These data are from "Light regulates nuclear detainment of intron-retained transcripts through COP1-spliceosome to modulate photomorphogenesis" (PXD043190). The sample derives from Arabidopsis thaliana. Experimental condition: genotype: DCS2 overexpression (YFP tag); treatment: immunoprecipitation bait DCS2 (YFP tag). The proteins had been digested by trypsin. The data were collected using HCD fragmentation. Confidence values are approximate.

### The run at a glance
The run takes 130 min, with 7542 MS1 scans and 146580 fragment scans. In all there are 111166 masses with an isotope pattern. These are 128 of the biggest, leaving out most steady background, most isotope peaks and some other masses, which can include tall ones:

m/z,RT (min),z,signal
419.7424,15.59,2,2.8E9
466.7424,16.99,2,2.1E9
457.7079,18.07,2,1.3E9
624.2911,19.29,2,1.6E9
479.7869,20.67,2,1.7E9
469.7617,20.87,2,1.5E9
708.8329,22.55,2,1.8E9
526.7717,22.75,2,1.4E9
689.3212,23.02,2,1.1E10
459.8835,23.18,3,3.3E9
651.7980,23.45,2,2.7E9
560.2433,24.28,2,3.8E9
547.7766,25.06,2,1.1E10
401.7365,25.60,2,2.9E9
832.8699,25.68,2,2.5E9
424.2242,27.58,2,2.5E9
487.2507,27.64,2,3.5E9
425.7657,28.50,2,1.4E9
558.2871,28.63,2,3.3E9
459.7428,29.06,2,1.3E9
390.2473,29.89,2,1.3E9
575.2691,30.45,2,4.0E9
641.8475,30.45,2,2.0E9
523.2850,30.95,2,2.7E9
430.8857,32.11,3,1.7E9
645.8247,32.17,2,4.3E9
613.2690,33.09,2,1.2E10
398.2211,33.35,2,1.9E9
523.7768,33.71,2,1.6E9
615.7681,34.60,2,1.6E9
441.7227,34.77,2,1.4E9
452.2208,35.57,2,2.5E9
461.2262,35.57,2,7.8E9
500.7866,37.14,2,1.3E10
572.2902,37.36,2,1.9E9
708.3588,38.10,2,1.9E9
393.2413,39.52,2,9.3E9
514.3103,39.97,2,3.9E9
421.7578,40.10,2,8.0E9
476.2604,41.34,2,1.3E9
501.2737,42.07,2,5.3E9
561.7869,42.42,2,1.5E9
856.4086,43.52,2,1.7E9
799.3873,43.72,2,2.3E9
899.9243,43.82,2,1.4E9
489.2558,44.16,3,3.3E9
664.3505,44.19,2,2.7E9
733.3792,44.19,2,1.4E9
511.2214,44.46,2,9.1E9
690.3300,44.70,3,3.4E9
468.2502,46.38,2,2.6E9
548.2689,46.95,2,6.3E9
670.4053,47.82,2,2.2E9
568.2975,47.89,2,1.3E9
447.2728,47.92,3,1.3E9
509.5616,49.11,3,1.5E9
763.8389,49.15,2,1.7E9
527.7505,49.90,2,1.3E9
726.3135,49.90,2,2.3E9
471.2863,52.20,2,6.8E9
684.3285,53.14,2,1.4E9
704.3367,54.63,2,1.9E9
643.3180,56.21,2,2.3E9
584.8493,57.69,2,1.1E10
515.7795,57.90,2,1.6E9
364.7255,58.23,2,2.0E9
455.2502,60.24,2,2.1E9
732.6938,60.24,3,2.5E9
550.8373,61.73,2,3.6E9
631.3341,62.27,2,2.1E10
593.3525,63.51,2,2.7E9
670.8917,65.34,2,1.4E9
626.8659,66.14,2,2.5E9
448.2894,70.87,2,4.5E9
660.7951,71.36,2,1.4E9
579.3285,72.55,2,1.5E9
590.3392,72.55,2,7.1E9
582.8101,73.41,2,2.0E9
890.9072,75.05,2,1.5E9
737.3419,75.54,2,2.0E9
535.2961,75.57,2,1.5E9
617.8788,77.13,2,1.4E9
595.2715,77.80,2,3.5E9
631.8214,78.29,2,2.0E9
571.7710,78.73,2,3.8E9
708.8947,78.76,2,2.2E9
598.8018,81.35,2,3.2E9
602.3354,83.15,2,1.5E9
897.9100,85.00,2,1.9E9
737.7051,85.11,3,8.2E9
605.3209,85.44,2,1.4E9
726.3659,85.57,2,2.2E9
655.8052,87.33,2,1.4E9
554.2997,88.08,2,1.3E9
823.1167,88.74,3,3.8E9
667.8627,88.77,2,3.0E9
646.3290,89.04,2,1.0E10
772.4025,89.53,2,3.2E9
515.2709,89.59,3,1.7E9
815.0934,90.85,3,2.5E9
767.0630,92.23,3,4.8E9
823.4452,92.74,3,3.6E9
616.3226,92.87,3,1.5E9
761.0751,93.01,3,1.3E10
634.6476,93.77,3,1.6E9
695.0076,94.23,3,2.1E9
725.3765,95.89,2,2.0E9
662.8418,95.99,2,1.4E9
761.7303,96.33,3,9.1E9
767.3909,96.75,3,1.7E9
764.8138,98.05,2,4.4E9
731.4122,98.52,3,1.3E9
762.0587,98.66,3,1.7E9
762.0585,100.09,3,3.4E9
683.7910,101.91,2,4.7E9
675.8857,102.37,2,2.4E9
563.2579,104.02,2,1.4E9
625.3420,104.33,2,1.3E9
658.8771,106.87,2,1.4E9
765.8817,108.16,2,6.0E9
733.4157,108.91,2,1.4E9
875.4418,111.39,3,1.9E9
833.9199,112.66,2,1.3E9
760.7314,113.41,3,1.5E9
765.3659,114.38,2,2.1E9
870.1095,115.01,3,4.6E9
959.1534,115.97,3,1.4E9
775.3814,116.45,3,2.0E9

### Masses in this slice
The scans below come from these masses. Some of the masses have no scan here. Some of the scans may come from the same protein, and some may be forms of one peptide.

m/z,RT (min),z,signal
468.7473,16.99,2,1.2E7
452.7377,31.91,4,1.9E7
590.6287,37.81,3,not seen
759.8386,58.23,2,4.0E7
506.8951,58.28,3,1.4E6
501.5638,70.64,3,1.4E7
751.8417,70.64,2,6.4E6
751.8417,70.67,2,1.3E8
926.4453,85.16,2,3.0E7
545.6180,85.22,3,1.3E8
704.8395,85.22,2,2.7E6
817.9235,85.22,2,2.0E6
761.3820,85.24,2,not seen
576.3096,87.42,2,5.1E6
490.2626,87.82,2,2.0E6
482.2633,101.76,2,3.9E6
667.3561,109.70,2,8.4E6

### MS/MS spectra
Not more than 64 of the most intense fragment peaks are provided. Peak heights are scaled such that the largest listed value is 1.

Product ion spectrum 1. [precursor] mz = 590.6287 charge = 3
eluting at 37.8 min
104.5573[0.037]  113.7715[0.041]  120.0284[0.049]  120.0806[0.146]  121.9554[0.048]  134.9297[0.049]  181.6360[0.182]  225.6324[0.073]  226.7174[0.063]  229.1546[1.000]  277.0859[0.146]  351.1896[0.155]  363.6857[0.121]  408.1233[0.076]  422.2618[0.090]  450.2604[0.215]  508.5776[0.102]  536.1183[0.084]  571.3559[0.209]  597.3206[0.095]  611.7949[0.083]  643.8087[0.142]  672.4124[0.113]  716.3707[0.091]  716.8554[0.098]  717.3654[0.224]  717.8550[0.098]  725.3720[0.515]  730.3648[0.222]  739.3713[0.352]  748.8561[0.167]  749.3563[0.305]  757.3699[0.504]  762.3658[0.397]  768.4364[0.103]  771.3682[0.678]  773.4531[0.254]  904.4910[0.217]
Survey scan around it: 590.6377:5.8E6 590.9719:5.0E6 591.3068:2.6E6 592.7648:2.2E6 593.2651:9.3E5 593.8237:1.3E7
Match: RGHVFEEM[+15.9949]QRPGTPL 0.99
Fragment ions:
104.5573[0.037][unassigned]  113.7715[0.041][unassigned]  120.0284[0.049][unassigned]  120.0806[0.146][imm(F)]  121.9554[0.048][unassigned]  134.9297[0.049][unassigned]  181.6360[0.182][unassigned]  225.6324[0.073][b4++]  226.7174[0.063][unassigned]  229.1546[1.000][y2]  277.0859[0.146][internal EM[+15.9949]]  351.1896[0.155][b3]  363.6857[0.121][b6++]  408.1233[0.076][unassigned]  422.2618[0.090][a4]  450.2604[0.215][b4]  508.5776[0.102][unassigned]  536.1183[0.084][unassigned]  571.3559[0.209][unassigned]  597.3206[0.095][b5]  611.7949[0.083][unassigned]  643.8087[0.142][b10++]  672.4124[0.113][unassigned]  716.3707[0.091][unassigned]  716.8554[0.098][unassigned]  717.3654[0.224][unassigned]  717.8550[0.098][unassigned]  725.3720[0.515][unassigned]  730.3648[0.222][unassigned]  739.3713[0.352][unassigned]  748.8561[0.167][unassigned]  749.3563[0.305][unassigned]  757.3699[0.504][unassigned]  762.3658[0.397][b13-H2O++]  768.4364[0.103][y7]  771.3682[0.678][b13++]  773.4531[0.254][unassigned]  904.4910[0.217][unassigned]

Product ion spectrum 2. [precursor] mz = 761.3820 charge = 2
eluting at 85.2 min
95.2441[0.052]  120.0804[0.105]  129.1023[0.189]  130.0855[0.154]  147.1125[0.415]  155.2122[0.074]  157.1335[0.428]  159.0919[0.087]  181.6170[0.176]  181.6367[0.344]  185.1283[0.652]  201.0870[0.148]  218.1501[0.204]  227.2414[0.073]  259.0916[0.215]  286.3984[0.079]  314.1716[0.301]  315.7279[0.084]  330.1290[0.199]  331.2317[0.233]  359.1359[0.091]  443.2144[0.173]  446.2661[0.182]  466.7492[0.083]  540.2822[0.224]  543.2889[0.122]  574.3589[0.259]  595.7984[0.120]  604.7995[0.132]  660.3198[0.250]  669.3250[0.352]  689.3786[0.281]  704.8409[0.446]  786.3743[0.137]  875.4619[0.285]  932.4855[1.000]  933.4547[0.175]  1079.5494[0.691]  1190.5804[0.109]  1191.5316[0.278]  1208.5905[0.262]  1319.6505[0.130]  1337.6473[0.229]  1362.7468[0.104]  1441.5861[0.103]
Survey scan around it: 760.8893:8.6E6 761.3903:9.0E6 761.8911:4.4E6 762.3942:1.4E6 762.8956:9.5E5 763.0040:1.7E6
Match: LAEEFGWDKDLAK 0.99
Fragment ions:
95.2441[0.052][unassigned]  120.0804[0.105][imm(F)]  129.1023[0.189][y1-H2O]  130.0855[0.154][y1-NH3]  147.1125[0.415][y1]  155.2122[0.074][unassigned]  157.1335[0.428][a2]  159.0919[0.087][imm(W)]  181.6170[0.176][unassigned]  181.6367[0.344][unassigned]  185.1283[0.652][b2]  201.0870[0.148][internal AE]  218.1501[0.204][y2]  227.2414[0.073][unassigned]  259.0916[0.215][internal EE]  286.3984[0.079][unassigned]  314.1716[0.301][b3]  315.7279[0.084][unassigned]  330.1290[0.199][internal AEE]  331.2317[0.233][y3]  359.1359[0.091][internal GWD]  443.2144[0.173][b4]  446.2661[0.182][y4]  466.7492[0.083][y8++]  540.2822[0.224][y9++]  543.2889[0.122][unassigned]  574.3589[0.259][y5]  595.7984[0.120][y10-H2O++]  604.7995[0.132][y10++]  660.3198[0.250][y11-H2O++]  669.3250[0.352][y11++]  689.3786[0.281][y6]  704.8409[0.446][y12++]  786.3743[0.137][unassigned]  875.4619[0.285][y7]  932.4855[1.000][y8]  933.4547[0.175][unassigned]  1079.5494[0.691][y9]  1190.5804[0.109][y10-H2O]  1191.5316[0.278][b10]  1208.5905[0.262][y10]  1319.6505[0.130][y11-H2O]  1337.6473[0.229][y11]  1362.7468[0.104][unassigned]  1441.5861[0.103][unassigned]

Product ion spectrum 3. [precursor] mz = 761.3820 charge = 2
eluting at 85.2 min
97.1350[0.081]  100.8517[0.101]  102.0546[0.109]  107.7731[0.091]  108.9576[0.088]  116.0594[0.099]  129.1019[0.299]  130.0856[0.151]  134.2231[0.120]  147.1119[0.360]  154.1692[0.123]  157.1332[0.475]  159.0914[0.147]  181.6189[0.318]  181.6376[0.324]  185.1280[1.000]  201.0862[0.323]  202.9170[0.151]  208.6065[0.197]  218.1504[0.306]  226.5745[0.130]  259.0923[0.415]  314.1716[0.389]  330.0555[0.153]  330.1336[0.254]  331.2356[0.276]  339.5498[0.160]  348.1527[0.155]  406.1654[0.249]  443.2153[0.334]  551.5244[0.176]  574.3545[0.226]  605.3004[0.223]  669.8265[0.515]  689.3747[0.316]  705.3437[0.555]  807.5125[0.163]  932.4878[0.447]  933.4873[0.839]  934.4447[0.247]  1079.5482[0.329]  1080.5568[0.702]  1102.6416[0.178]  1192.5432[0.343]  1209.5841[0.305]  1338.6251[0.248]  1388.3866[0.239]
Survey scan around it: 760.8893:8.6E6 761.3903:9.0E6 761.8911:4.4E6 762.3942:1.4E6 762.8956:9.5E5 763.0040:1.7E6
Same precursor as scan 2 and at about the same time. The peaks in common include scan 2's b4, y1, y2, y3, y5, y6, y8 and y9.
Match: LAEEFGWDKDLAK 0.99
Fragment ions:
97.1350[0.081][unassigned]  100.8517[0.101][unassigned]  102.0546[0.109][imm(E)]  107.7731[0.091][unassigned]  108.9576[0.088][unassigned]  116.0594[0.099][unassigned]  129.1019[0.299][y1-H2O]  130.0856[0.151][y1-NH3]  134.2231[0.120][unassigned]  147.1119[0.360][y1]  154.1692[0.123][unassigned]  157.1332[0.475][a2]  159.0914[0.147][imm(W)]  181.6189[0.318][unassigned]  181.6376[0.324][unassigned]  185.1280[1.000][b2]  201.0862[0.323][unassigned]  202.9170[0.151][unassigned]  208.6065[0.197][unassigned]  218.1504[0.306][y2]  226.5745[0.130][unassigned]  259.0923[0.415][unassigned]  314.1716[0.389][b3]  330.0555[0.153][unassigned]  330.1336[0.254][unassigned]  331.2356[0.276][y3]  339.5498[0.160][unassigned]  348.1527[0.155][unassigned]  406.1654[0.249][unassigned]  443.2153[0.334][b4]  551.5244[0.176][unassigned]  574.3545[0.226][y5]  605.3004[0.223][unassigned]  669.8265[0.515][unassigned]  689.3747[0.316][y6]  705.3437[0.555][unassigned]  807.5125[0.163][unassigned]  932.4878[0.447][y8]  933.4873[0.839][unassigned]  934.4447[0.247][unassigned]  1079.5482[0.329][y9]  1080.5568[0.702][unassigned]  1102.6416[0.178][unassigned]  1192.5432[0.343][unassigned]  1209.5841[0.305][unassigned]  1338.6251[0.248][unassigned]  1388.3866[0.239][unassigned]

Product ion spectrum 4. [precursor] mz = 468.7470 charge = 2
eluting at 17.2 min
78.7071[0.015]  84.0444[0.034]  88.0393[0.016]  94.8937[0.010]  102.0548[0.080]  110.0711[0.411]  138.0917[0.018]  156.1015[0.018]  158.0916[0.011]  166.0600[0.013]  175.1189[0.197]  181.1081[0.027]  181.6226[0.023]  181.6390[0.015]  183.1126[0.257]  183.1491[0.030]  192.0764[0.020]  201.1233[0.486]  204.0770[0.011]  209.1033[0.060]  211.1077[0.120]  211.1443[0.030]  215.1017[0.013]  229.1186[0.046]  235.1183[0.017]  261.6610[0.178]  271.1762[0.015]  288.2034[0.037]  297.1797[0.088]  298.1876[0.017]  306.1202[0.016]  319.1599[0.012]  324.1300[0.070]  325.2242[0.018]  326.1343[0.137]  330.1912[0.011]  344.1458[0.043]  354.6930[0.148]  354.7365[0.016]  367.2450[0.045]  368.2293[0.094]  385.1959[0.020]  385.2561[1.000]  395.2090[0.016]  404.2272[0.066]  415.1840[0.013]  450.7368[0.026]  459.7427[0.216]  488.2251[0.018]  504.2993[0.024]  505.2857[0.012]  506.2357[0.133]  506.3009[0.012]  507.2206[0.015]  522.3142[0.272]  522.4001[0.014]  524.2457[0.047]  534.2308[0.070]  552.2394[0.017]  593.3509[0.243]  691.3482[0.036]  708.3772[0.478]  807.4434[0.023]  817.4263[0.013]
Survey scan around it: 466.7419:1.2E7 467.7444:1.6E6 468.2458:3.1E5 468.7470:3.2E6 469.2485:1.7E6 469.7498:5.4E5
Match: EVDAHPIR 0.50 or EVDAHPLR 0.50
Fragment ions, assuming the first:
78.7071[0.015][unassigned]  84.0444[0.034][imm(E-H2O)]  88.0393[0.016][imm(D)]  94.8937[0.010][unassigned]  102.0548[0.080][a1]  110.0711[0.411][imm(H)]  138.0917[0.018][unassigned]  156.1015[0.018][unassigned]  158.0916[0.011][y1-NH3]  166.0600[0.013][unassigned]  175.1189[0.197][y1]  181.1081[0.027][internal AH-CO]  181.6226[0.023][unassigned]  181.6390[0.015][unassigned]  183.1126[0.257][unassigned]  183.1491[0.030][internal PI-CO]  192.0764[0.020][unassigned]  201.1233[0.486][a2]  204.0770[0.011][unassigned]  209.1033[0.060][internal AH]  211.1077[0.120][b2-H2O]  211.1443[0.030][internal PI]  215.1017[0.013][internal VD]  229.1186[0.046][b2]  235.1183[0.017][internal HP]  261.6610[0.178][y4++]  271.1762[0.015][y2-NH3]  288.2034[0.037][y2]  297.1797[0.088][y5++]  298.1876[0.017][unassigned]  306.1202[0.016][unassigned]  319.1599[0.012][unassigned]  324.1300[0.070][internal DAH]  325.2242[0.018][unassigned]  326.1343[0.137][b3-H2O]  330.1912[0.011][unassigned]  344.1458[0.043][b3]  354.6930[0.148][y6++]  354.7365[0.016][unassigned]  367.2450[0.045][y3-H2O]  368.2293[0.094][y3-NH3]  385.1959[0.020][unassigned]  385.2561[1.000][y3]  395.2090[0.016][unassigned]  404.2272[0.066][y7++]  415.1840[0.013][b4]  450.7368[0.026][unassigned]  459.7427[0.216][parent-H2O++]  488.2251[0.018][unassigned]  504.2993[0.024][unassigned]  505.2857[0.012][y4-NH3]  506.2357[0.133][unassigned]  506.3009[0.012][unassigned]  507.2206[0.015][unassigned]  522.3142[0.272][y4]  522.4001[0.014][unassigned]  524.2457[0.047][a5]  534.2308[0.070][b5-H2O]  552.2394[0.017][b5]  593.3509[0.243][y5]  691.3482[0.036][y6-NH3]  708.3772[0.478][y6]  807.4434[0.023][y7]  817.4263[0.013][unassigned]

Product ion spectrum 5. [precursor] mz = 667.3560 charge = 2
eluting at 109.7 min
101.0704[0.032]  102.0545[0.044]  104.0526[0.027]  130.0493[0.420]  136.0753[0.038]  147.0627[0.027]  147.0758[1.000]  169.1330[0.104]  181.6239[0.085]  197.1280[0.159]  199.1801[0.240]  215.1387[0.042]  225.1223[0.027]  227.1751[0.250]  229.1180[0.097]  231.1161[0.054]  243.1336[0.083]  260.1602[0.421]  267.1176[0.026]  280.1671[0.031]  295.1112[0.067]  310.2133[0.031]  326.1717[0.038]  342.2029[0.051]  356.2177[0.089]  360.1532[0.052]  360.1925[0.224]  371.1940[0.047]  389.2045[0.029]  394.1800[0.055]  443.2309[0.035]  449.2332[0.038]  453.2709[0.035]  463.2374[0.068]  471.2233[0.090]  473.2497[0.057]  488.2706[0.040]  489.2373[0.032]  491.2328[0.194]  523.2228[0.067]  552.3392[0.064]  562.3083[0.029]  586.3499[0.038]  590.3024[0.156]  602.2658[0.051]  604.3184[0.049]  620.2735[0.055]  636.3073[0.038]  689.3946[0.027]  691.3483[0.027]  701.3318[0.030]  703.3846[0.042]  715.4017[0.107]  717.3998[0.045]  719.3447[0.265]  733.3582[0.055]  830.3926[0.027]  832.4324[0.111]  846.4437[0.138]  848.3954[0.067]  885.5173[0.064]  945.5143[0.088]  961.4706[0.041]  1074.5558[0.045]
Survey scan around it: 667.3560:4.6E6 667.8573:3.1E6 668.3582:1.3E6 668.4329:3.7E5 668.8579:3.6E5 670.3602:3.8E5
Match: LLEPVYMVEIQ 0.99
Fragment ions:
101.0704[0.032][imm(Q)]  102.0545[0.044][imm(E)]  104.0526[0.027][imm(M)]  130.0493[0.420][y1-NH3]  136.0753[0.038][imm(Y)]  147.0627[0.027][unassigned]  147.0758[1.000][y1]  169.1330[0.104][internal PV-CO]  181.6239[0.085][unassigned]  197.1280[0.159][internal PV]  199.1801[0.240][a2]  215.1387[0.042][unassigned]  225.1223[0.027][unassigned]  227.1751[0.250][b2]  229.1180[0.097][internal VE]  231.1161[0.054][internal MV]  243.1336[0.083][y2-NH3]  260.1602[0.421][y2]  267.1176[0.026][internal YM-CO]  280.1671[0.031][unassigned]  295.1112[0.067][internal YM]  310.2133[0.031][unassigned]  326.1717[0.038][internal EPV]  342.2029[0.051][internal VEI]  356.2177[0.089][b3]  360.1532[0.052][unassigned]  360.1925[0.224][internal PVY]  371.1940[0.047][y3-H2O]  389.2045[0.029][y3]  394.1800[0.055][internal VYM]  443.2309[0.035][unassigned]  449.2332[0.038][unassigned]  453.2709[0.035][b4]  463.2374[0.068][unassigned]  471.2233[0.090][unassigned]  473.2497[0.057][unassigned]  488.2706[0.040][y4]  489.2373[0.032][internal EPVY]  491.2328[0.194][internal PVYM]  523.2228[0.067][internal YMVE]  552.3392[0.064][b5]  562.3083[0.029][unassigned]  586.3499[0.038][unassigned]  590.3024[0.156][internal PVYMV]  602.2658[0.051][unassigned]  604.3184[0.049][unassigned]  620.2735[0.055][unassigned]  636.3073[0.038][unassigned]  689.3946[0.027][unassigned]  691.3483[0.027][unassigned]  701.3318[0.030][unassigned]  703.3846[0.042][unassigned]  715.4017[0.107][b6]  717.3998[0.045][unassigned]  719.3447[0.265][internal PVYMVE]  733.3582[0.055][unassigned]  830.3926[0.027][unassigned]  832.4324[0.111][unassigned]  846.4437[0.138][b7]  848.3954[0.067][unassigned]  885.5173[0.064][unassigned]  945.5143[0.088][b8]  961.4706[0.041][y8-NH3]  1074.5558[0.045][b9]

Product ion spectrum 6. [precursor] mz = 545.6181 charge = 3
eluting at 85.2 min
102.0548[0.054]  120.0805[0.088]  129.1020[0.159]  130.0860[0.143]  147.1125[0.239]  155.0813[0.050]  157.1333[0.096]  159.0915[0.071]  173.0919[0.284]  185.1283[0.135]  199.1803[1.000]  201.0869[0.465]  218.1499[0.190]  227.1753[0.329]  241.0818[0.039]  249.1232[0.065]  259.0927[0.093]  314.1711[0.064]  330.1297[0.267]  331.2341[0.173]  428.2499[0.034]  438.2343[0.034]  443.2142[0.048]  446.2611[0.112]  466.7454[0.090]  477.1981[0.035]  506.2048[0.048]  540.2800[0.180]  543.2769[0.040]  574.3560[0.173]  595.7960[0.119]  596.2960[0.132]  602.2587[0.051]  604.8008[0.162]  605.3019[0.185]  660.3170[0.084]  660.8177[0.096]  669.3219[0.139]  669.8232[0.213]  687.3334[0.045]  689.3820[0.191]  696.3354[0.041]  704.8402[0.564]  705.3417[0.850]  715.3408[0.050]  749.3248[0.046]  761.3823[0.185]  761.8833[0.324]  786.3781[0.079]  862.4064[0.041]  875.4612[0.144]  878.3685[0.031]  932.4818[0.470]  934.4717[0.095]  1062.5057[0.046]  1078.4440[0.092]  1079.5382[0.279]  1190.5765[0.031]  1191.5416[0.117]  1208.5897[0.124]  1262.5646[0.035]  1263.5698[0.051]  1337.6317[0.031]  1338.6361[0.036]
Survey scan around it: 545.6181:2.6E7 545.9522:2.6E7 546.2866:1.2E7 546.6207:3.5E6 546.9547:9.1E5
Relative to scan 2, the neutral mass is about 113.08 Da heavier. The peaks in common include scan 2's y8, y8++, y9++, y10, y10++, y11, y11++ and y12++.
Match: ILAEEFGWDKDLAK 0.99
Fragment ions:
102.0548[0.054][imm(E)]  120.0805[0.088][imm(F)]  129.1020[0.159][y1-H2O]  130.0860[0.143][y1-NH3]  147.1125[0.239][y1]  155.0813[0.050][unassigned]  157.1333[0.096][internal LA-CO]  159.0915[0.071][imm(W)]  173.0919[0.284][internal AE-CO]  185.1283[0.135][internal LA]  199.1803[1.000][a2]  201.0869[0.465][internal AE]  218.1499[0.190][y2]  227.1753[0.329][b2]  241.0818[0.039][internal EE-H2O]  249.1232[0.065][unassigned]  259.0927[0.093][internal EE]  314.1711[0.064][internal LAE]  330.1297[0.267][internal AEE]  331.2341[0.173][y3]  428.2499[0.034][y4-H2O]  438.2343[0.034][y7++]  443.2142[0.048][internal LAEE]  446.2611[0.112][y4]  466.7454[0.090][y8++]  477.1981[0.035][internal AEEF]  506.2048[0.048][internal FGWD]  540.2800[0.180][y9++]  543.2769[0.040][unassigned]  574.3560[0.173][y5]  595.7960[0.119][y10-H2O++]  596.2960[0.132][y10-H2O++ iso1]  602.2587[0.051][unassigned]  604.8008[0.162][y10++]  605.3019[0.185][y10++ iso1]  660.3170[0.084][y11-H2O++]  660.8177[0.096][y11-H2O++ iso1]  669.3219[0.139][y11++]  669.8232[0.213][y11++ iso1]  687.3334[0.045][unassigned]  689.3820[0.191][y6]  696.3354[0.041][unassigned]  704.8402[0.564][y12++]  705.3417[0.850][y12++ iso1]  715.3408[0.050][unassigned]  749.3248[0.046][unassigned]  761.3823[0.185][y13++]  761.8833[0.324][y13++ iso1]  786.3781[0.079][unassigned]  862.4064[0.041][unassigned]  875.4612[0.144][y7]  878.3685[0.031][unassigned]  932.4818[0.470][y8]  934.4717[0.095][unassigned]  1062.5057[0.046][unassigned]  1078.4440[0.092][unassigned]  1079.5382[0.279][unassigned]  1190.5765[0.031][y10-H2O]  1191.5416[0.117][unassigned]  1208.5897[0.124][y10]  1262.5646[0.035][unassigned]  1263.5698[0.051][unassigned]  1337.6317[0.031][y11]  1338.6361[0.036][y11 iso1]

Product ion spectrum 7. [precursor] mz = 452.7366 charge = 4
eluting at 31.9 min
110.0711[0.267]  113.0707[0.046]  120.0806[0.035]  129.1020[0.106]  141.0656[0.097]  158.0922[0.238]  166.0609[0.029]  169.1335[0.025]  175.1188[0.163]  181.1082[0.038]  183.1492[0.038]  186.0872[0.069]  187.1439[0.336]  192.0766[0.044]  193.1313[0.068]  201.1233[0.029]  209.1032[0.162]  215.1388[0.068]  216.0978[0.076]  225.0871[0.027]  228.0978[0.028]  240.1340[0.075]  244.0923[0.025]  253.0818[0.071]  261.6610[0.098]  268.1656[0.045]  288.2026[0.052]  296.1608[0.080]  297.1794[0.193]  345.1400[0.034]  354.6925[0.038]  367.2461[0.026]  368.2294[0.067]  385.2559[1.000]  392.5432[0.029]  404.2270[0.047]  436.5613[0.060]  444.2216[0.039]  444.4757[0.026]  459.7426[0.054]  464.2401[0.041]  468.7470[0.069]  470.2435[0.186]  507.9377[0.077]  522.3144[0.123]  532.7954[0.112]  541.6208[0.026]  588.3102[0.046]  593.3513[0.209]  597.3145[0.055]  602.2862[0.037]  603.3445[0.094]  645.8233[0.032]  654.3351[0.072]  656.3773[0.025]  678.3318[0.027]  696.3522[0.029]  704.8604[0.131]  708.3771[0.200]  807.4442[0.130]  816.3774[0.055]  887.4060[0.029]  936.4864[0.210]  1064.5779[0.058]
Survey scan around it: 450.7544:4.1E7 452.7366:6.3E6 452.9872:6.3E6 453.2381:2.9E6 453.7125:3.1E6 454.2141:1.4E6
Match: NATLTNEKEVDAHPIR 0.50 or NATLTNEKEVDAHPLR 0.50
Fragment ions, assuming the first:
110.0711[0.267][imm(H)]  113.0707[0.046][unassigned]  120.0806[0.035][unassigned]  129.1020[0.106][unassigned]  141.0656[0.097][unassigned]  158.0922[0.238][a2]  166.0609[0.029][unassigned]  169.1335[0.025][unassigned]  175.1188[0.163][y1]  181.1082[0.038][internal AH-CO]  183.1492[0.038][unassigned]  186.0872[0.069][b2]  187.1439[0.336][internal TL-CO]  192.0766[0.044][unassigned]  193.1313[0.068][y3++]  201.1233[0.029][unassigned]  209.1032[0.162][internal AH]  215.1388[0.068][internal TL]  216.0978[0.076][internal TN]  225.0871[0.027][unassigned]  228.0978[0.028][unassigned]  240.1340[0.075][unassigned]  244.0923[0.025][internal NE]  253.0818[0.071][unassigned]  261.6610[0.098][y4++]  268.1656[0.045][unassigned]  288.2026[0.052][y2]  296.1608[0.080][unassigned]  297.1794[0.193][y5++]  345.1400[0.034][internal TNE]  354.6925[0.038][y6++]  367.2461[0.026][y3-H2O]  368.2294[0.067][y3-NH3]  385.2559[1.000][y3]  392.5432[0.029][unassigned]  404.2270[0.047][y7++]  436.5613[0.060][y11+++]  444.2216[0.039][unassigned]  444.4757[0.026][unassigned]  459.7426[0.054][y8-H2O++]  464.2401[0.041][unassigned]  468.7470[0.069][y8++]  470.2435[0.186][y12+++]  507.9377[0.077][y13+++]  522.3144[0.123][y4]  532.7954[0.112][y9++]  541.6208[0.026][y14+++]  588.3102[0.046][y10-H2O++]  593.3513[0.209][y5]  597.3145[0.055][y10++]  602.2862[0.037][unassigned]  603.3445[0.094][unassigned]  645.8233[0.032][y11-NH3++]  654.3351[0.072][y11++]  656.3773[0.025][unassigned]  678.3318[0.027][unassigned]  696.3522[0.029][y12-NH3++]  704.8604[0.131][y12++]  708.3771[0.200][y6]  807.4442[0.130][y7]  816.3774[0.055][unassigned]  887.4060[0.029][unassigned]  936.4864[0.210][y8]  1064.5779[0.058][y9]

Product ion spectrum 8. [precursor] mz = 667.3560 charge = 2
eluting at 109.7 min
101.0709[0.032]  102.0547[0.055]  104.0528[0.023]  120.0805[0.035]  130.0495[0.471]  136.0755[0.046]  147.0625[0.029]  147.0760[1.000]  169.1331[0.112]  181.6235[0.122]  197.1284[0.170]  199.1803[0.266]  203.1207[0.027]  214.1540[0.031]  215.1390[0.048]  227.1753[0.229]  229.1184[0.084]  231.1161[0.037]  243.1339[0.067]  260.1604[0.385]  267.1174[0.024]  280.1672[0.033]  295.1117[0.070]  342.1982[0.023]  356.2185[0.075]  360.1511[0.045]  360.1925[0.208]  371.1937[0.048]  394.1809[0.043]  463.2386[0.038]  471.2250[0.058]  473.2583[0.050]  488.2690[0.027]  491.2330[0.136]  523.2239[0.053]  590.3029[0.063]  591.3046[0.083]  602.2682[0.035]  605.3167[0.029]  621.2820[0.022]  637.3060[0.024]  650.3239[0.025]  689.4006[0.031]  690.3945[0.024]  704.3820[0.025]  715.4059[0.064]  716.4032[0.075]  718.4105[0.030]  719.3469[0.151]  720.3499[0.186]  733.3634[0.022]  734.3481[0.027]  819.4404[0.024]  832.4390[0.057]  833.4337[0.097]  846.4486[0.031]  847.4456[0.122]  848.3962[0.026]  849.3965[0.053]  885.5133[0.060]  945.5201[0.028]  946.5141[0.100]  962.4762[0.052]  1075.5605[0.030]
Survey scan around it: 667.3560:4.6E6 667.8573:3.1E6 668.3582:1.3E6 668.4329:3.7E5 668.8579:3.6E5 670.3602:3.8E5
Same precursor as scan 5 and at about the same time. The peaks in common include scan 5's b2, b3, b6, b7, b8, y1, y2 and y4.
Match: LLEPVYMVEIQ 0.99
Fragment ions:
101.0709[0.032][imm(Q)]  102.0547[0.055][imm(E)]  104.0528[0.023][imm(M)]  120.0805[0.035][unassigned]  130.0495[0.471][y1-NH3]  136.0755[0.046][imm(Y)]  147.0625[0.029][unassigned]  147.0760[1.000][y1]  169.1331[0.112][internal PV-CO]  181.6235[0.122][unassigned]  197.1284[0.170][internal PV]  199.1803[0.266][a2]  203.1207[0.027][internal MV-CO]  214.1540[0.031][unassigned]  215.1390[0.048][unassigned]  227.1753[0.229][b2]  229.1184[0.084][internal VE]  231.1161[0.037][internal MV]  243.1339[0.067][y2-NH3]  260.1604[0.385][y2]  267.1174[0.024][internal YM-CO]  280.1672[0.033][unassigned]  295.1117[0.070][internal YM]  342.1982[0.023][unassigned]  356.2185[0.075][b3]  360.1511[0.045][unassigned]  360.1925[0.208][internal PVY]  371.1937[0.048][y3-H2O]  394.1809[0.043][internal VYM]  463.2386[0.038][unassigned]  471.2250[0.058][unassigned]  473.2583[0.050][unassigned]  488.2690[0.027][y4]  491.2330[0.136][internal PVYM]  523.2239[0.053][internal YMVE]  590.3029[0.063][internal PVYMV]  591.3046[0.083][unassigned]  602.2682[0.035][unassigned]  605.3167[0.029][unassigned]  621.2820[0.022][unassigned]  637.3060[0.024][unassigned]  650.3239[0.025][unassigned]  689.4006[0.031][unassigned]  690.3945[0.024][unassigned]  704.3820[0.025][unassigned]  715.4059[0.064][b6]  716.4032[0.075][unassigned]  718.4105[0.030][unassigned]  719.3469[0.151][internal PVYMVE]  720.3499[0.186][unassigned]  733.3634[0.022][unassigned]  734.3481[0.027][unassigned]  819.4404[0.024][unassigned]  832.4390[0.057][unassigned]  833.4337[0.097][unassigned]  846.4486[0.031][b7]  847.4456[0.122][unassigned]  848.3962[0.026][unassigned]  849.3965[0.053][unassigned]  885.5133[0.060][unassigned]  945.5201[0.028][b8]  946.5141[0.100][unassigned]  962.4762[0.052][unassigned]  1075.5605[0.030][unassigned]

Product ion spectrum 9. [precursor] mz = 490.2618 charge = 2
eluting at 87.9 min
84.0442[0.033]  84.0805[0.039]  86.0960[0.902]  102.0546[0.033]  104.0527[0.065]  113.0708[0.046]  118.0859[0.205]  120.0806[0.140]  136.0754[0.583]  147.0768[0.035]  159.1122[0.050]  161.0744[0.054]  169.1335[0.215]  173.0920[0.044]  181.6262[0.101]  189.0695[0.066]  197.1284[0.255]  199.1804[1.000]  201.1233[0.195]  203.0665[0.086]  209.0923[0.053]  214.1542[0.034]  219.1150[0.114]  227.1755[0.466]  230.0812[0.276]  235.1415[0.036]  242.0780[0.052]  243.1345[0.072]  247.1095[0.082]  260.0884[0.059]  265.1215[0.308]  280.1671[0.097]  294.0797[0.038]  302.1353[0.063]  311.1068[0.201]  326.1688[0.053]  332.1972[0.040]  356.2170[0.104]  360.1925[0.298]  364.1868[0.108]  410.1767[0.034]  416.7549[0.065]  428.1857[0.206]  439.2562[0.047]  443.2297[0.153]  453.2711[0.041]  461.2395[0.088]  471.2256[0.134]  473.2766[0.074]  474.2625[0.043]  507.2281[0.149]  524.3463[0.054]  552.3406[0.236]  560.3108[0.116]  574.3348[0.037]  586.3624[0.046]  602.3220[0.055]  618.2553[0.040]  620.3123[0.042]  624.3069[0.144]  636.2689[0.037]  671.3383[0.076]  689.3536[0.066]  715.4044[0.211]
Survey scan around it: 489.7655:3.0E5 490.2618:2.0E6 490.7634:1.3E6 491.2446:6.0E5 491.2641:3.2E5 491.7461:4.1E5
Compared with scan 5, this peptide measures about 354.19 Da lighter. The peaks in common include that scan's b2, b3, b4, b5 and b6.
Match: LLEPVYM[+15.9949]V 0.99
Fragment ions:
84.0442[0.033][imm(E-H2O)]  84.0805[0.039][unassigned]  86.0960[0.902][imm(L/I)]  102.0546[0.033][imm(E)]  104.0527[0.065][imm(M)]  113.0708[0.046][unassigned]  118.0859[0.205][y1]  120.0806[0.140][unassigned]  136.0754[0.583][imm(Y)]  147.0768[0.035][unassigned]  159.1122[0.050][unassigned]  161.0744[0.054][unassigned]  169.1335[0.215][internal PV-CO]  173.0920[0.044][unassigned]  181.6262[0.101][unassigned]  189.0695[0.066][unassigned]  197.1284[0.255][internal PV]  199.1804[1.000][a2]  201.1233[0.195][y2-CH4SO]  203.0665[0.086][unassigned]  209.0923[0.053][unassigned]  214.1542[0.034][unassigned]  219.1150[0.114][unassigned]  227.1755[0.466][b2]  230.0812[0.276][unassigned]  235.1415[0.036][unassigned]  242.0780[0.052][unassigned]  243.1345[0.072][internal LE]  247.1095[0.082][y2-H2O]  260.0884[0.059][unassigned]  265.1215[0.308][y2]  280.1671[0.097][unassigned]  294.0797[0.038][unassigned]  302.1353[0.063][unassigned]  311.1068[0.201][internal YM[+15.9949]]  326.1688[0.053][internal EPV]  332.1972[0.040][unassigned]  356.2170[0.104][b3]  360.1925[0.298][internal PVY]  364.1868[0.108][y3-CH4SO]  410.1767[0.034][y3-H2O]  416.7549[0.065][unassigned]  428.1857[0.206][y3]  439.2562[0.047][internal LEPV]  443.2297[0.153][unassigned]  453.2711[0.041][b4]  461.2395[0.088][unassigned]  471.2256[0.134][unassigned]  473.2766[0.074][unassigned]  474.2625[0.043][unassigned]  507.2281[0.149][internal PVYM[+15.9949]]  524.3463[0.054][a5]  552.3406[0.236][b5]  560.3108[0.116][y5-CH4SO]  574.3348[0.037][unassigned]  586.3624[0.046][unassigned]  602.3220[0.055][unassigned]  618.2553[0.040][unassigned]  620.3123[0.042][unassigned]  624.3069[0.144][y5]  636.2689[0.037][unassigned]  671.3383[0.076][unassigned]  689.3536[0.066][y6-CH4SO]  715.4044[0.211][b6]

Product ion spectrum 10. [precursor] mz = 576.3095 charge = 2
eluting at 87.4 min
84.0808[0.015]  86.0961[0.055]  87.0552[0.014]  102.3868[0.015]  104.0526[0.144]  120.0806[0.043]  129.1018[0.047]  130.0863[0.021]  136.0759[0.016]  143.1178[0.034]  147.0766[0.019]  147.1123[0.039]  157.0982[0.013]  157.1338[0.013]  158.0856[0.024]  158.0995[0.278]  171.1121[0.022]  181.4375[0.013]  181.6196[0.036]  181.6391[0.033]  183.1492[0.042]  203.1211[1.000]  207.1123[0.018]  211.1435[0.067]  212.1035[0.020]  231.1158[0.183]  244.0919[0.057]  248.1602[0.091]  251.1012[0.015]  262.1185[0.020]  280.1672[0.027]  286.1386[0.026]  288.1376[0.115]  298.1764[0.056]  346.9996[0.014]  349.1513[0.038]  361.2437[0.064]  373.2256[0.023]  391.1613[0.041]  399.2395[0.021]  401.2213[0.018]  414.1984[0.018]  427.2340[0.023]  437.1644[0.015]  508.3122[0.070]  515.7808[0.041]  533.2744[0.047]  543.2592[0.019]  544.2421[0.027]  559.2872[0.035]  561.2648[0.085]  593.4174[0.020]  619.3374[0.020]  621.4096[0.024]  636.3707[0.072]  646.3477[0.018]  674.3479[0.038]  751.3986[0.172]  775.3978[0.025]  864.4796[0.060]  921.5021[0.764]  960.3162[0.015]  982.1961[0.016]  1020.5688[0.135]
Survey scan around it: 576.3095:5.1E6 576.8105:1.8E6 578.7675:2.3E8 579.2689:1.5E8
Match: MVGLDQFITK 0.99
Fragment ions:
84.0808[0.015][imm(K-NH3)]  86.0961[0.055][imm(L/I)]  87.0552[0.014][unassigned]  102.3868[0.015][unassigned]  104.0526[0.144][imm(M)]  120.0806[0.043][imm(F)]  129.1018[0.047][y1-H2O]  130.0863[0.021][y1-NH3]  136.0759[0.016][unassigned]  143.1178[0.034][internal GL-CO]  147.0766[0.019][unassigned]  147.1123[0.039][y1]  157.0982[0.013][internal VG]  157.1338[0.013][unassigned]  158.0856[0.024][unassigned]  158.0995[0.278][unassigned]  171.1121[0.022][internal GL]  181.4375[0.013][unassigned]  181.6196[0.036][unassigned]  181.6391[0.033][unassigned]  183.1492[0.042][unassigned]  203.1211[1.000][a2]  207.1123[0.018][unassigned]  211.1435[0.067][unassigned]  212.1035[0.020][unassigned]  231.1158[0.183][b2]  244.0919[0.057][internal DQ]  248.1602[0.091][y2]  251.1012[0.015][unassigned]  262.1185[0.020][unassigned]  280.1672[0.027][unassigned]  286.1386[0.026][internal GLD]  288.1376[0.115][b3]  298.1764[0.056][unassigned]  346.9996[0.014][unassigned]  349.1513[0.038][unassigned]  361.2437[0.064][y3]  373.2256[0.023][a4]  391.1613[0.041][internal DQF]  399.2395[0.021][unassigned]  401.2213[0.018][b4]  414.1984[0.018][internal GLDQ]  427.2340[0.023][unassigned]  437.1644[0.015][unassigned]  508.3122[0.070][y4]  515.7808[0.041][unassigned]  533.2744[0.047][unassigned]  543.2592[0.019][unassigned]  544.2421[0.027][unassigned]  559.2872[0.035][unassigned]  561.2648[0.085][unassigned]  593.4174[0.020][unassigned]  619.3374[0.020][unassigned]  621.4096[0.024][unassigned]  636.3707[0.072][y5]  646.3477[0.018][unassigned]  674.3479[0.038][unassigned]  751.3986[0.172][y6]  775.3978[0.025][unassigned]  864.4796[0.060][y7]  921.5021[0.764][y8]  960.3162[0.015][unassigned]  982.1961[0.016][unassigned]  1020.5688[0.135][y9]

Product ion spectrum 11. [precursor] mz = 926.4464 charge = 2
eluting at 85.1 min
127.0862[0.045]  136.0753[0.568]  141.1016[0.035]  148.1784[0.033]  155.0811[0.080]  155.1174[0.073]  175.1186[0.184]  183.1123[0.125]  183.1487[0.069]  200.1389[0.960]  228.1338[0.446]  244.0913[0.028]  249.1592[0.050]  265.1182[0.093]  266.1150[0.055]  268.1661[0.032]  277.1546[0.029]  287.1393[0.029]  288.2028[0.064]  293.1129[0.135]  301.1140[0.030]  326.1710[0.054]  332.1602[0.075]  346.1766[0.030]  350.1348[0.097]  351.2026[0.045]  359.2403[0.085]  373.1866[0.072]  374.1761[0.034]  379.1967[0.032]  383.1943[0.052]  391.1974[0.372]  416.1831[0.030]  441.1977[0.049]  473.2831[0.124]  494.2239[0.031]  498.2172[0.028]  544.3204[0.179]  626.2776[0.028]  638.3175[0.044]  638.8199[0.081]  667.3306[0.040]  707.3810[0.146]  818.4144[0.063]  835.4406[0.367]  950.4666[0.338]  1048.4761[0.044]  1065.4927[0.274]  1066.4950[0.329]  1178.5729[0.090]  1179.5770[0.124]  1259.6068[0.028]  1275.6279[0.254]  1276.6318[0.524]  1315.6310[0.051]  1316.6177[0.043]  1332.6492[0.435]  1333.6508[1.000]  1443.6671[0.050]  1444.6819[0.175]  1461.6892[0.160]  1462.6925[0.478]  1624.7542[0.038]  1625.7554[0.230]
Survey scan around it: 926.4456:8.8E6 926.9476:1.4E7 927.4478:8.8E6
Match: NLYEGPLDDQYANAIR 0.99
Fragment ions:
127.0862[0.045][internal GP-CO]  136.0753[0.568][imm(Y)]  141.1016[0.035][unassigned]  148.1784[0.033][unassigned]  155.0811[0.080][internal GP]  155.1174[0.073][unassigned]  175.1186[0.184][y1]  183.1123[0.125][unassigned]  183.1487[0.069][unassigned]  200.1389[0.960][a2]  228.1338[0.446][b2]  244.0913[0.028][internal DQ]  249.1592[0.050][internal LY-CO]  265.1182[0.093][internal YE-CO]  266.1150[0.055][unassigned]  268.1661[0.032][internal GPL]  277.1546[0.029][internal LY]  287.1393[0.029][unassigned]  288.2028[0.064][y2]  293.1129[0.135][internal YE]  301.1140[0.030][unassigned]  326.1710[0.054][internal PLD]  332.1602[0.075][unassigned]  346.1766[0.030][unassigned]  350.1348[0.097][internal YEG]  351.2026[0.045][unassigned]  359.2403[0.085][y3]  373.1866[0.072][b3-H2O]  374.1761[0.034][unassigned]  379.1967[0.032][unassigned]  383.1943[0.052][internal GPLD]  391.1974[0.372][b3]  416.1831[0.030][unassigned]  441.1977[0.049][internal PLDD]  473.2831[0.124][y4]  494.2239[0.031][unassigned]  498.2172[0.028][unassigned]  544.3204[0.179][y5]  626.2776[0.028][unassigned]  638.3175[0.044][y11++]  638.8199[0.081][unassigned]  667.3306[0.040][unassigned]  707.3810[0.146][y6]  818.4144[0.063][y7-NH3]  835.4406[0.367][y7]  950.4666[0.338][y8]  1048.4761[0.044][y9-NH3]  1065.4927[0.274][y9]  1066.4950[0.329][y9 iso1]  1178.5729[0.090][y10]  1179.5770[0.124][y10 iso1]  1259.6068[0.028][unassigned]  1275.6279[0.254][y11]  1276.6318[0.524][unassigned]  1315.6310[0.051][y12-NH3]  1316.6177[0.043][unassigned]  1332.6492[0.435][y12]  1333.6508[1.000][unassigned]  1443.6671[0.050][unassigned]  1444.6819[0.175][unassigned]  1461.6892[0.160][y13]  1462.6925[0.478][unassigned]  1624.7542[0.038][y14]  1625.7554[0.230][unassigned]

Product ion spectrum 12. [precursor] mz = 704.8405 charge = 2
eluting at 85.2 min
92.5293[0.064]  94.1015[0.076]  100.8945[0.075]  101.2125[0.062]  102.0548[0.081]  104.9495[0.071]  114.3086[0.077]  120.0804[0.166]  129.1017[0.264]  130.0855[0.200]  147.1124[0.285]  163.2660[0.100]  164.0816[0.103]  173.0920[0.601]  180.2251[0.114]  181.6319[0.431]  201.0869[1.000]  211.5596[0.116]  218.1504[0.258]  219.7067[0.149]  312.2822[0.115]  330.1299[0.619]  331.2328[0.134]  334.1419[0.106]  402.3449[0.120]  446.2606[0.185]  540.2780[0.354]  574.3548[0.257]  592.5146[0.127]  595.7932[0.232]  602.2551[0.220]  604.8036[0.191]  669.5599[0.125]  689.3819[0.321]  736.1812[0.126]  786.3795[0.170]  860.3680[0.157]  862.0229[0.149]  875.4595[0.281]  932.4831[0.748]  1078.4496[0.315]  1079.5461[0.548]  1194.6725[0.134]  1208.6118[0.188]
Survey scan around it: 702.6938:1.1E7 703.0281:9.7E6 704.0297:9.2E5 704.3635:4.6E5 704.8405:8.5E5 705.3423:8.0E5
Against scan 2, the neutral mass is about 113.08 Da lighter. Shared peaks include that scan's y4, y5, y6, y7, y8, y9, y9++ and y10++. Shifted by that mass: scan 2's b3 to 201.0869 (b2 here), b4 to 330.1299 (b3 here), b10 to 1078.4496 (b9 here).
Match: AEEFGWDKDLAK 0.99
Fragment ions:
92.5293[0.064][unassigned]  94.1015[0.076][unassigned]  100.8945[0.075][unassigned]  101.2125[0.062][unassigned]  102.0548[0.081][imm(E)]  104.9495[0.071][unassigned]  114.3086[0.077][unassigned]  120.0804[0.166][imm(F)]  129.1017[0.264][y1-H2O]  130.0855[0.200][y1-NH3]  147.1124[0.285][y1]  163.2660[0.100][unassigned]  164.0816[0.103][unassigned]  173.0920[0.601][a2]  180.2251[0.114][unassigned]  181.6319[0.431][unassigned]  201.0869[1.000][b2]  211.5596[0.116][unassigned]  218.1504[0.258][y2]  219.7067[0.149][unassigned]  312.2822[0.115][unassigned]  330.1299[0.619][b3]  331.2328[0.134][y3]  334.1419[0.106][internal EFG]  402.3449[0.120][unassigned]  446.2606[0.185][y4]  540.2780[0.354][y9++]  574.3548[0.257][y5]  592.5146[0.127][unassigned]  595.7932[0.232][y10-H2O++]  602.2551[0.220][unassigned]  604.8036[0.191][y10++]  669.5599[0.125][unassigned]  689.3819[0.321][y6]  736.1812[0.126][unassigned]  786.3795[0.170][unassigned]  860.3680[0.157][unassigned]  862.0229[0.149][unassigned]  875.4595[0.281][y7]  932.4831[0.748][y8]  1078.4496[0.315][b9]  1079.5461[0.548][y9]  1194.6725[0.134][unassigned]  1208.6118[0.188][unassigned]

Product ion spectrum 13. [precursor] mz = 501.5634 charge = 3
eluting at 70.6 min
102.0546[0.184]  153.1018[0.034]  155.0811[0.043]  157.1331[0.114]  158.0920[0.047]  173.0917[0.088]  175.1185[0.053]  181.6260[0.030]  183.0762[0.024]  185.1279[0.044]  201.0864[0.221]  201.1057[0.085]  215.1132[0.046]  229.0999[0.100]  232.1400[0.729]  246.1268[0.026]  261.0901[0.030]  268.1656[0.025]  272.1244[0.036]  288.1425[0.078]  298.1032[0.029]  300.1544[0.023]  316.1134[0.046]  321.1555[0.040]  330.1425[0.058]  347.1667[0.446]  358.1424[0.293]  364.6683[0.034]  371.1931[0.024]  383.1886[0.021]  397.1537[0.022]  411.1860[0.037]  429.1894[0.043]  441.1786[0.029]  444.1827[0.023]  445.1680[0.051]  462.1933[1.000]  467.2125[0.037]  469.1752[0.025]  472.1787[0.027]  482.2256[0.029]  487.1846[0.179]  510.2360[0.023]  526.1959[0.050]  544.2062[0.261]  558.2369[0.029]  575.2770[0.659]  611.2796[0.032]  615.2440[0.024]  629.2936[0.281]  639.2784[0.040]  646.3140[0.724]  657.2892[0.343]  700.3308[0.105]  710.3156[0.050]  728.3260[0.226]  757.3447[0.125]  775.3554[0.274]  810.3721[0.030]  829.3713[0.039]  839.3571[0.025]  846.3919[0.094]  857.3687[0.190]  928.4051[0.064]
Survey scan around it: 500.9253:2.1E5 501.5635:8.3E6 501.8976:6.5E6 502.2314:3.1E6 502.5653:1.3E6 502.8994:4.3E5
Match: PMEEGLAEAIDDGR 0.99
Fragment ions:
102.0546[0.184][imm(E)]  153.1018[0.034][unassigned]  155.0811[0.043][unassigned]  157.1331[0.114][internal LA-CO]  158.0920[0.047][y1-NH3]  173.0917[0.088][internal AE-CO]  175.1185[0.053][y1]  181.6260[0.030][unassigned]  183.0762[0.024][internal AE-H2O]  185.1279[0.044][internal LA]  201.0864[0.221][internal AE]  201.1057[0.085][a2]  215.1132[0.046][y2-NH3]  229.0999[0.100][b2]  232.1400[0.729][y2]  246.1268[0.026][unassigned]  261.0901[0.030][internal ME]  268.1656[0.025][unassigned]  272.1244[0.036][internal AEA]  288.1425[0.078][y5++]  298.1032[0.029][internal EEG-H2O]  300.1544[0.023][internal EGL]  316.1134[0.046][internal EEG]  321.1555[0.040][unassigned]  330.1425[0.058][unassigned]  347.1667[0.446][y3]  358.1424[0.293][b3]  364.6683[0.034][unassigned]  371.1931[0.024][internal EGLA]  383.1886[0.021][unassigned]  397.1537[0.022][unassigned]  411.1860[0.037][unassigned]  429.1894[0.043][unassigned]  441.1786[0.029][unassigned]  444.1827[0.023][y4-H2O]  445.1680[0.051][y4-NH3]  462.1933[1.000][y4]  467.2125[0.037][unassigned]  469.1752[0.025][b4-H2O]  472.1787[0.027][unassigned]  482.2256[0.029][unassigned]  487.1846[0.179][b4]  510.2360[0.023][unassigned]  526.1959[0.050][b5-H2O]  544.2062[0.261][b5]  558.2369[0.029][unassigned]  575.2770[0.659][y5]  611.2796[0.032][unassigned]  615.2440[0.024][unassigned]  629.2936[0.281][y6-NH3]  639.2784[0.040][b6-H2O]  646.3140[0.724][y6]  657.2892[0.343][b6]  700.3308[0.105][a7]  710.3156[0.050][b7-H2O]  728.3260[0.226][b7]  757.3447[0.125][y7-H2O]  775.3554[0.274][y7]  810.3721[0.030][unassigned]  829.3713[0.039][y8-NH3]  839.3571[0.025][b8-H2O]  846.3919[0.094][y8]  857.3687[0.190][b8]  928.4051[0.064][b9]

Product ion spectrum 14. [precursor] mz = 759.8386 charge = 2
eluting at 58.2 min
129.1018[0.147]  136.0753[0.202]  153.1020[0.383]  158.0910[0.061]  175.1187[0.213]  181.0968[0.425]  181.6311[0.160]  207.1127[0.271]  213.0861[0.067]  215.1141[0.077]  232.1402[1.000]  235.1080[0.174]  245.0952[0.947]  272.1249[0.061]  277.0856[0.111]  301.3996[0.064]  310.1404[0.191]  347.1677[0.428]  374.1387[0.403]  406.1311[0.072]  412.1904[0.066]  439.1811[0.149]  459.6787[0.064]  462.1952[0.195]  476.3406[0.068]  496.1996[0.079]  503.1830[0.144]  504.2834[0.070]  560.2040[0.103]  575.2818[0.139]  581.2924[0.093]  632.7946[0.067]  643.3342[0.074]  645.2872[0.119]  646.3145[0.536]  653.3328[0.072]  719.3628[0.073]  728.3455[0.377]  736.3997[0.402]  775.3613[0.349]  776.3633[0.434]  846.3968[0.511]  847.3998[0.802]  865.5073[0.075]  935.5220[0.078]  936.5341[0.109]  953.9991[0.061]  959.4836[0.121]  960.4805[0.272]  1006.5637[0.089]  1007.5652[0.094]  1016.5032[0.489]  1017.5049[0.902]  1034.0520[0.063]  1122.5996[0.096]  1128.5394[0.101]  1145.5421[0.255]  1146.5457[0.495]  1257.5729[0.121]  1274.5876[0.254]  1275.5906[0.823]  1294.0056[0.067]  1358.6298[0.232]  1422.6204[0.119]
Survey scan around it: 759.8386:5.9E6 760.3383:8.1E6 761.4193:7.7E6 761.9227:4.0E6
Relative to scan 13, this peptide measures about 15.99 Da heavier. Shared peaks include scan 13's y1, y2, y3, y4, y5, y6, y7 and y8. Shifted by that mass: that scan's b2 to 245.0952, b3 to 374.1387, b4 to 503.1830, b5 to 560.2040.
Match: PM[+15.9949]EEGLAEAIDDGR 0.99
Fragment ions:
129.1018[0.147][unassigned]  136.0753[0.202][unassigned]  153.1020[0.383][unassigned]  158.0910[0.061][y1-NH3]  175.1187[0.213][y1]  181.0968[0.425][b2-CH4SO]  181.6311[0.160][unassigned]  207.1127[0.271][unassigned]  213.0861[0.067][unassigned]  215.1141[0.077][y2-NH3]  232.1402[1.000][y2]  235.1080[0.174][unassigned]  245.0952[0.947][b2]  272.1249[0.061][internal AEA]  277.0856[0.111][internal M[+15.9949]E]  301.3996[0.064][unassigned]  310.1404[0.191][b3-CH4SO]  347.1677[0.428][y3]  374.1387[0.403][b3]  406.1311[0.072][internal M[+15.9949]EE]  412.1904[0.066][unassigned]  439.1811[0.149][b4-CH4SO]  459.6787[0.064][unassigned]  462.1952[0.195][y4]  476.3406[0.068][unassigned]  496.1996[0.079][unassigned]  503.1830[0.144][b4]  504.2834[0.070][unassigned]  560.2040[0.103][b5]  575.2818[0.139][y5]  581.2924[0.093][unassigned]  632.7946[0.067][unassigned]  643.3342[0.074][unassigned]  645.2872[0.119][unassigned]  646.3145[0.536][y6]  653.3328[0.072][unassigned]  719.3628[0.073][unassigned]  728.3455[0.377][unassigned]  736.3997[0.402][unassigned]  775.3613[0.349][y7]  776.3633[0.434][unassigned]  846.3968[0.511][y8]  847.3998[0.802][unassigned]  865.5073[0.075][unassigned]  935.5220[0.078][unassigned]  936.5341[0.109][unassigned]  953.9991[0.061][unassigned]  959.4836[0.121][y9]  960.4805[0.272][unassigned]  1006.5637[0.089][unassigned]  1007.5652[0.094][unassigned]  1016.5032[0.489][y10]  1017.5049[0.902][unassigned]  1034.0520[0.063][unassigned]  1122.5996[0.096][unassigned]  1128.5394[0.101][unassigned]  1145.5421[0.255][y11]  1146.5457[0.495][unassigned]  1257.5729[0.121][y12-NH3]  1274.5876[0.254][y12]  1275.5906[0.823][unassigned]  1294.0056[0.067][unassigned]  1358.6298[0.232][unassigned]  1422.6204[0.119][unassigned]

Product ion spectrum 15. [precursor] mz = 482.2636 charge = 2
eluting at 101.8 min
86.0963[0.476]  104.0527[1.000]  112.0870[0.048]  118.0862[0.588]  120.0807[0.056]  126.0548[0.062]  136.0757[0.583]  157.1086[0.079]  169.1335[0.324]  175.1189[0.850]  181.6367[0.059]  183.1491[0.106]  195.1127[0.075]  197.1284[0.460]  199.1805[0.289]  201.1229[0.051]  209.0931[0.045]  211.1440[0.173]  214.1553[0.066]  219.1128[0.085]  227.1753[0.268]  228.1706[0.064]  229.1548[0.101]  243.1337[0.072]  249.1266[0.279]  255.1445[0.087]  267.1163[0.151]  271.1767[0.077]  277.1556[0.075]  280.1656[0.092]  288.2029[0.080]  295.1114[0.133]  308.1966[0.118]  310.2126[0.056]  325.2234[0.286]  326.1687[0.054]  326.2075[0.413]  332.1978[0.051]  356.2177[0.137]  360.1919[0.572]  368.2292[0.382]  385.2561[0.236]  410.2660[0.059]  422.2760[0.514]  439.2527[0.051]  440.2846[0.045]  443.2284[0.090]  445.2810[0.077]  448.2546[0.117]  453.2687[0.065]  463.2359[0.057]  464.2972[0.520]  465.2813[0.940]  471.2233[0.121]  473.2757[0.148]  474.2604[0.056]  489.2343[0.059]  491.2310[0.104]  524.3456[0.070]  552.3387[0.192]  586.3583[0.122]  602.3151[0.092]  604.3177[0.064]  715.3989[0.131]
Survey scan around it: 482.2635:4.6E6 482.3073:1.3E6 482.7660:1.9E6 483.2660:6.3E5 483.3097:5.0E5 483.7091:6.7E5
Compared with scan 9, the neutral mass is about 16.00 Da lighter. The peaks in common include that scan's b2, b3, b4, b5, b6 and y1. Shifted by that mass: scan 9's y2 to 249.1266.
Match: LLEPVYMV 0.98
Fragment ions:
86.0963[0.476][imm(L/I)]  104.0527[1.000][imm(M)]  112.0870[0.048][unassigned]  118.0862[0.588][y1]  120.0807[0.056][unassigned]  126.0548[0.062][unassigned]  136.0757[0.583][imm(Y)]  157.1086[0.079][unassigned]  169.1335[0.324][unassigned]  175.1189[0.850][unassigned]  181.6367[0.059][unassigned]  183.1491[0.106][unassigned]  195.1127[0.075][unassigned]  197.1284[0.460][unassigned]  199.1805[0.289][a2]  201.1229[0.051][unassigned]  209.0931[0.045][unassigned]  211.1440[0.173][unassigned]  214.1553[0.066][unassigned]  219.1128[0.085][unassigned]  227.1753[0.268][b2]  228.1706[0.064][unassigned]  229.1548[0.101][unassigned]  243.1337[0.072][unassigned]  249.1266[0.279][y2]  255.1445[0.087][unassigned]  267.1163[0.151][unassigned]  271.1767[0.077][unassigned]  277.1556[0.075][unassigned]  280.1656[0.092][unassigned]  288.2029[0.080][unassigned]  295.1114[0.133][unassigned]  308.1966[0.118][unassigned]  310.2126[0.056][unassigned]  325.2234[0.286][unassigned]  326.1687[0.054][internal EPV]  326.2075[0.413][unassigned]  332.1978[0.051][unassigned]  356.2177[0.137][b3]  360.1919[0.572][internal PVY]  368.2292[0.382][unassigned]  385.2561[0.236][unassigned]  410.2660[0.059][unassigned]  422.2760[0.514][unassigned]  439.2527[0.051][internal LEPV]  440.2846[0.045][unassigned]  443.2284[0.090][unassigned]  445.2810[0.077][unassigned]  448.2546[0.117][unassigned]  453.2687[0.065][b4]  463.2359[0.057][unassigned]  464.2972[0.520][unassigned]  465.2813[0.940][unassigned]  471.2233[0.121][unassigned]  473.2757[0.148][unassigned]  474.2604[0.056][unassigned]  489.2343[0.059][internal EPVY]  491.2310[0.104][internal PVYM]  524.3456[0.070][a5]  552.3387[0.192][b5]  586.3583[0.122][unassigned]  602.3151[0.092][unassigned]  604.3177[0.064][unassigned]  715.3989[0.131][b6]

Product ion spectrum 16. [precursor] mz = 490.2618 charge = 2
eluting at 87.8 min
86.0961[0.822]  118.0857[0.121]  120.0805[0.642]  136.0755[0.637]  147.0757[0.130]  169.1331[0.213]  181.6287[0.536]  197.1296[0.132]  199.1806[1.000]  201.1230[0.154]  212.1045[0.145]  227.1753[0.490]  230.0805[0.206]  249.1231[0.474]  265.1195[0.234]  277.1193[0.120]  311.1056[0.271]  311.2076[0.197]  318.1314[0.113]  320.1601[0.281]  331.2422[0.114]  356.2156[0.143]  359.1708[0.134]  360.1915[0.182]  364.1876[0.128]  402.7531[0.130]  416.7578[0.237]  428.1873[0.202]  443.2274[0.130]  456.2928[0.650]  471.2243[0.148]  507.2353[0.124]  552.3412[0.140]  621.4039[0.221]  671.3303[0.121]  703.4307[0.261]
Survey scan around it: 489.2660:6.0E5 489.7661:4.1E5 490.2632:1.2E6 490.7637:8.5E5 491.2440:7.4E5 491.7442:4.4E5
The same precursor as scan 9 and at about the same time. Shared peaks include that scan's b2, b3, b5, y1, y2 and y3.
Match: LLEPVYM[+15.9949]V 0.99
Fragment ions:
86.0961[0.822][imm(L/I)]  118.0857[0.121][y1]  120.0805[0.642][unassigned]  136.0755[0.637][imm(Y)]  147.0757[0.130][unassigned]  169.1331[0.213][unassigned]  181.6287[0.536][unassigned]  197.1296[0.132][unassigned]  199.1806[1.000][a2]  201.1230[0.154][y2-CH4SO]  212.1045[0.145][unassigned]  227.1753[0.490][b2]  230.0805[0.206][unassigned]  249.1231[0.474][unassigned]  265.1195[0.234][y2]  277.1193[0.120][unassigned]  311.1056[0.271][unassigned]  311.2076[0.197][unassigned]  318.1314[0.113][unassigned]  320.1601[0.281][unassigned]  331.2422[0.114][unassigned]  356.2156[0.143][b3]  359.1708[0.134][unassigned]  360.1915[0.182][internal PVY]  364.1876[0.128][y3-CH4SO]  402.7531[0.130][unassigned]  416.7578[0.237][unassigned]  428.1873[0.202][y3]  443.2274[0.130][unassigned]  456.2928[0.650][unassigned]  471.2243[0.148][unassigned]  507.2353[0.124][unassigned]  552.3412[0.140][b5]  621.4039[0.221][unassigned]  671.3303[0.121][unassigned]  703.4307[0.261][unassigned]

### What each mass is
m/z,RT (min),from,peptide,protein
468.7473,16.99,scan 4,EVDAHPIR (I or L uncertain),LOS1
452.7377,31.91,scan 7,NATLTNEKEVDAHPIR (I or L uncertain),LOS1
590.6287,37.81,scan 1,RGHVFEEM[+15.9949]QRPGTPL,LOS1
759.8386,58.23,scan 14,PM[+15.9949]EEGLAEAIDDGR,LOS1
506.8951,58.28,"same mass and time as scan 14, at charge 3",PM[+15.9949]EEGLAEAIDDGR,LOS1
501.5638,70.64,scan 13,PMEEGLAEAIDDGR,LOS1
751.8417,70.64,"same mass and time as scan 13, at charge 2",PMEEGLAEAIDDGR,LOS1
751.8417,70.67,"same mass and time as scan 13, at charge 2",PMEEGLAEAIDDGR,LOS1
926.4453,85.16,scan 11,NLYEGPLDDQYANAIR,LOS1
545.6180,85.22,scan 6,ILAEEFGWDKDLAK,LOS1
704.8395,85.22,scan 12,AEEFGWDKDLAK,LOS1
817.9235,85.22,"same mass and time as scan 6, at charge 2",ILAEEFGWDKDLAK,LOS1
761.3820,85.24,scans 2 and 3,LAEEFGWDKDLAK,LOS1
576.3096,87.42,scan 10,MVGLDQFITK,LOS1
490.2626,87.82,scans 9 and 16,LLEPVYM[+15.9949]V,LOS1
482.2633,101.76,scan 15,LLEPVYMV,LOS1
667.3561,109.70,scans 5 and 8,LLEPVYMVEIQ,LOS1

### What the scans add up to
- Scans 1, 2, 3, 4, 5, 6, 7, 8, 9, 10, 11, 12, 13, 14, 15 and 16: 11 peptides of Elongation factor 2 (LOS1, Q9ASR1). These scans cover residues 353-368, 454-479, 593-606, 619-632, 725-735 and 752-766 of its 843 residues.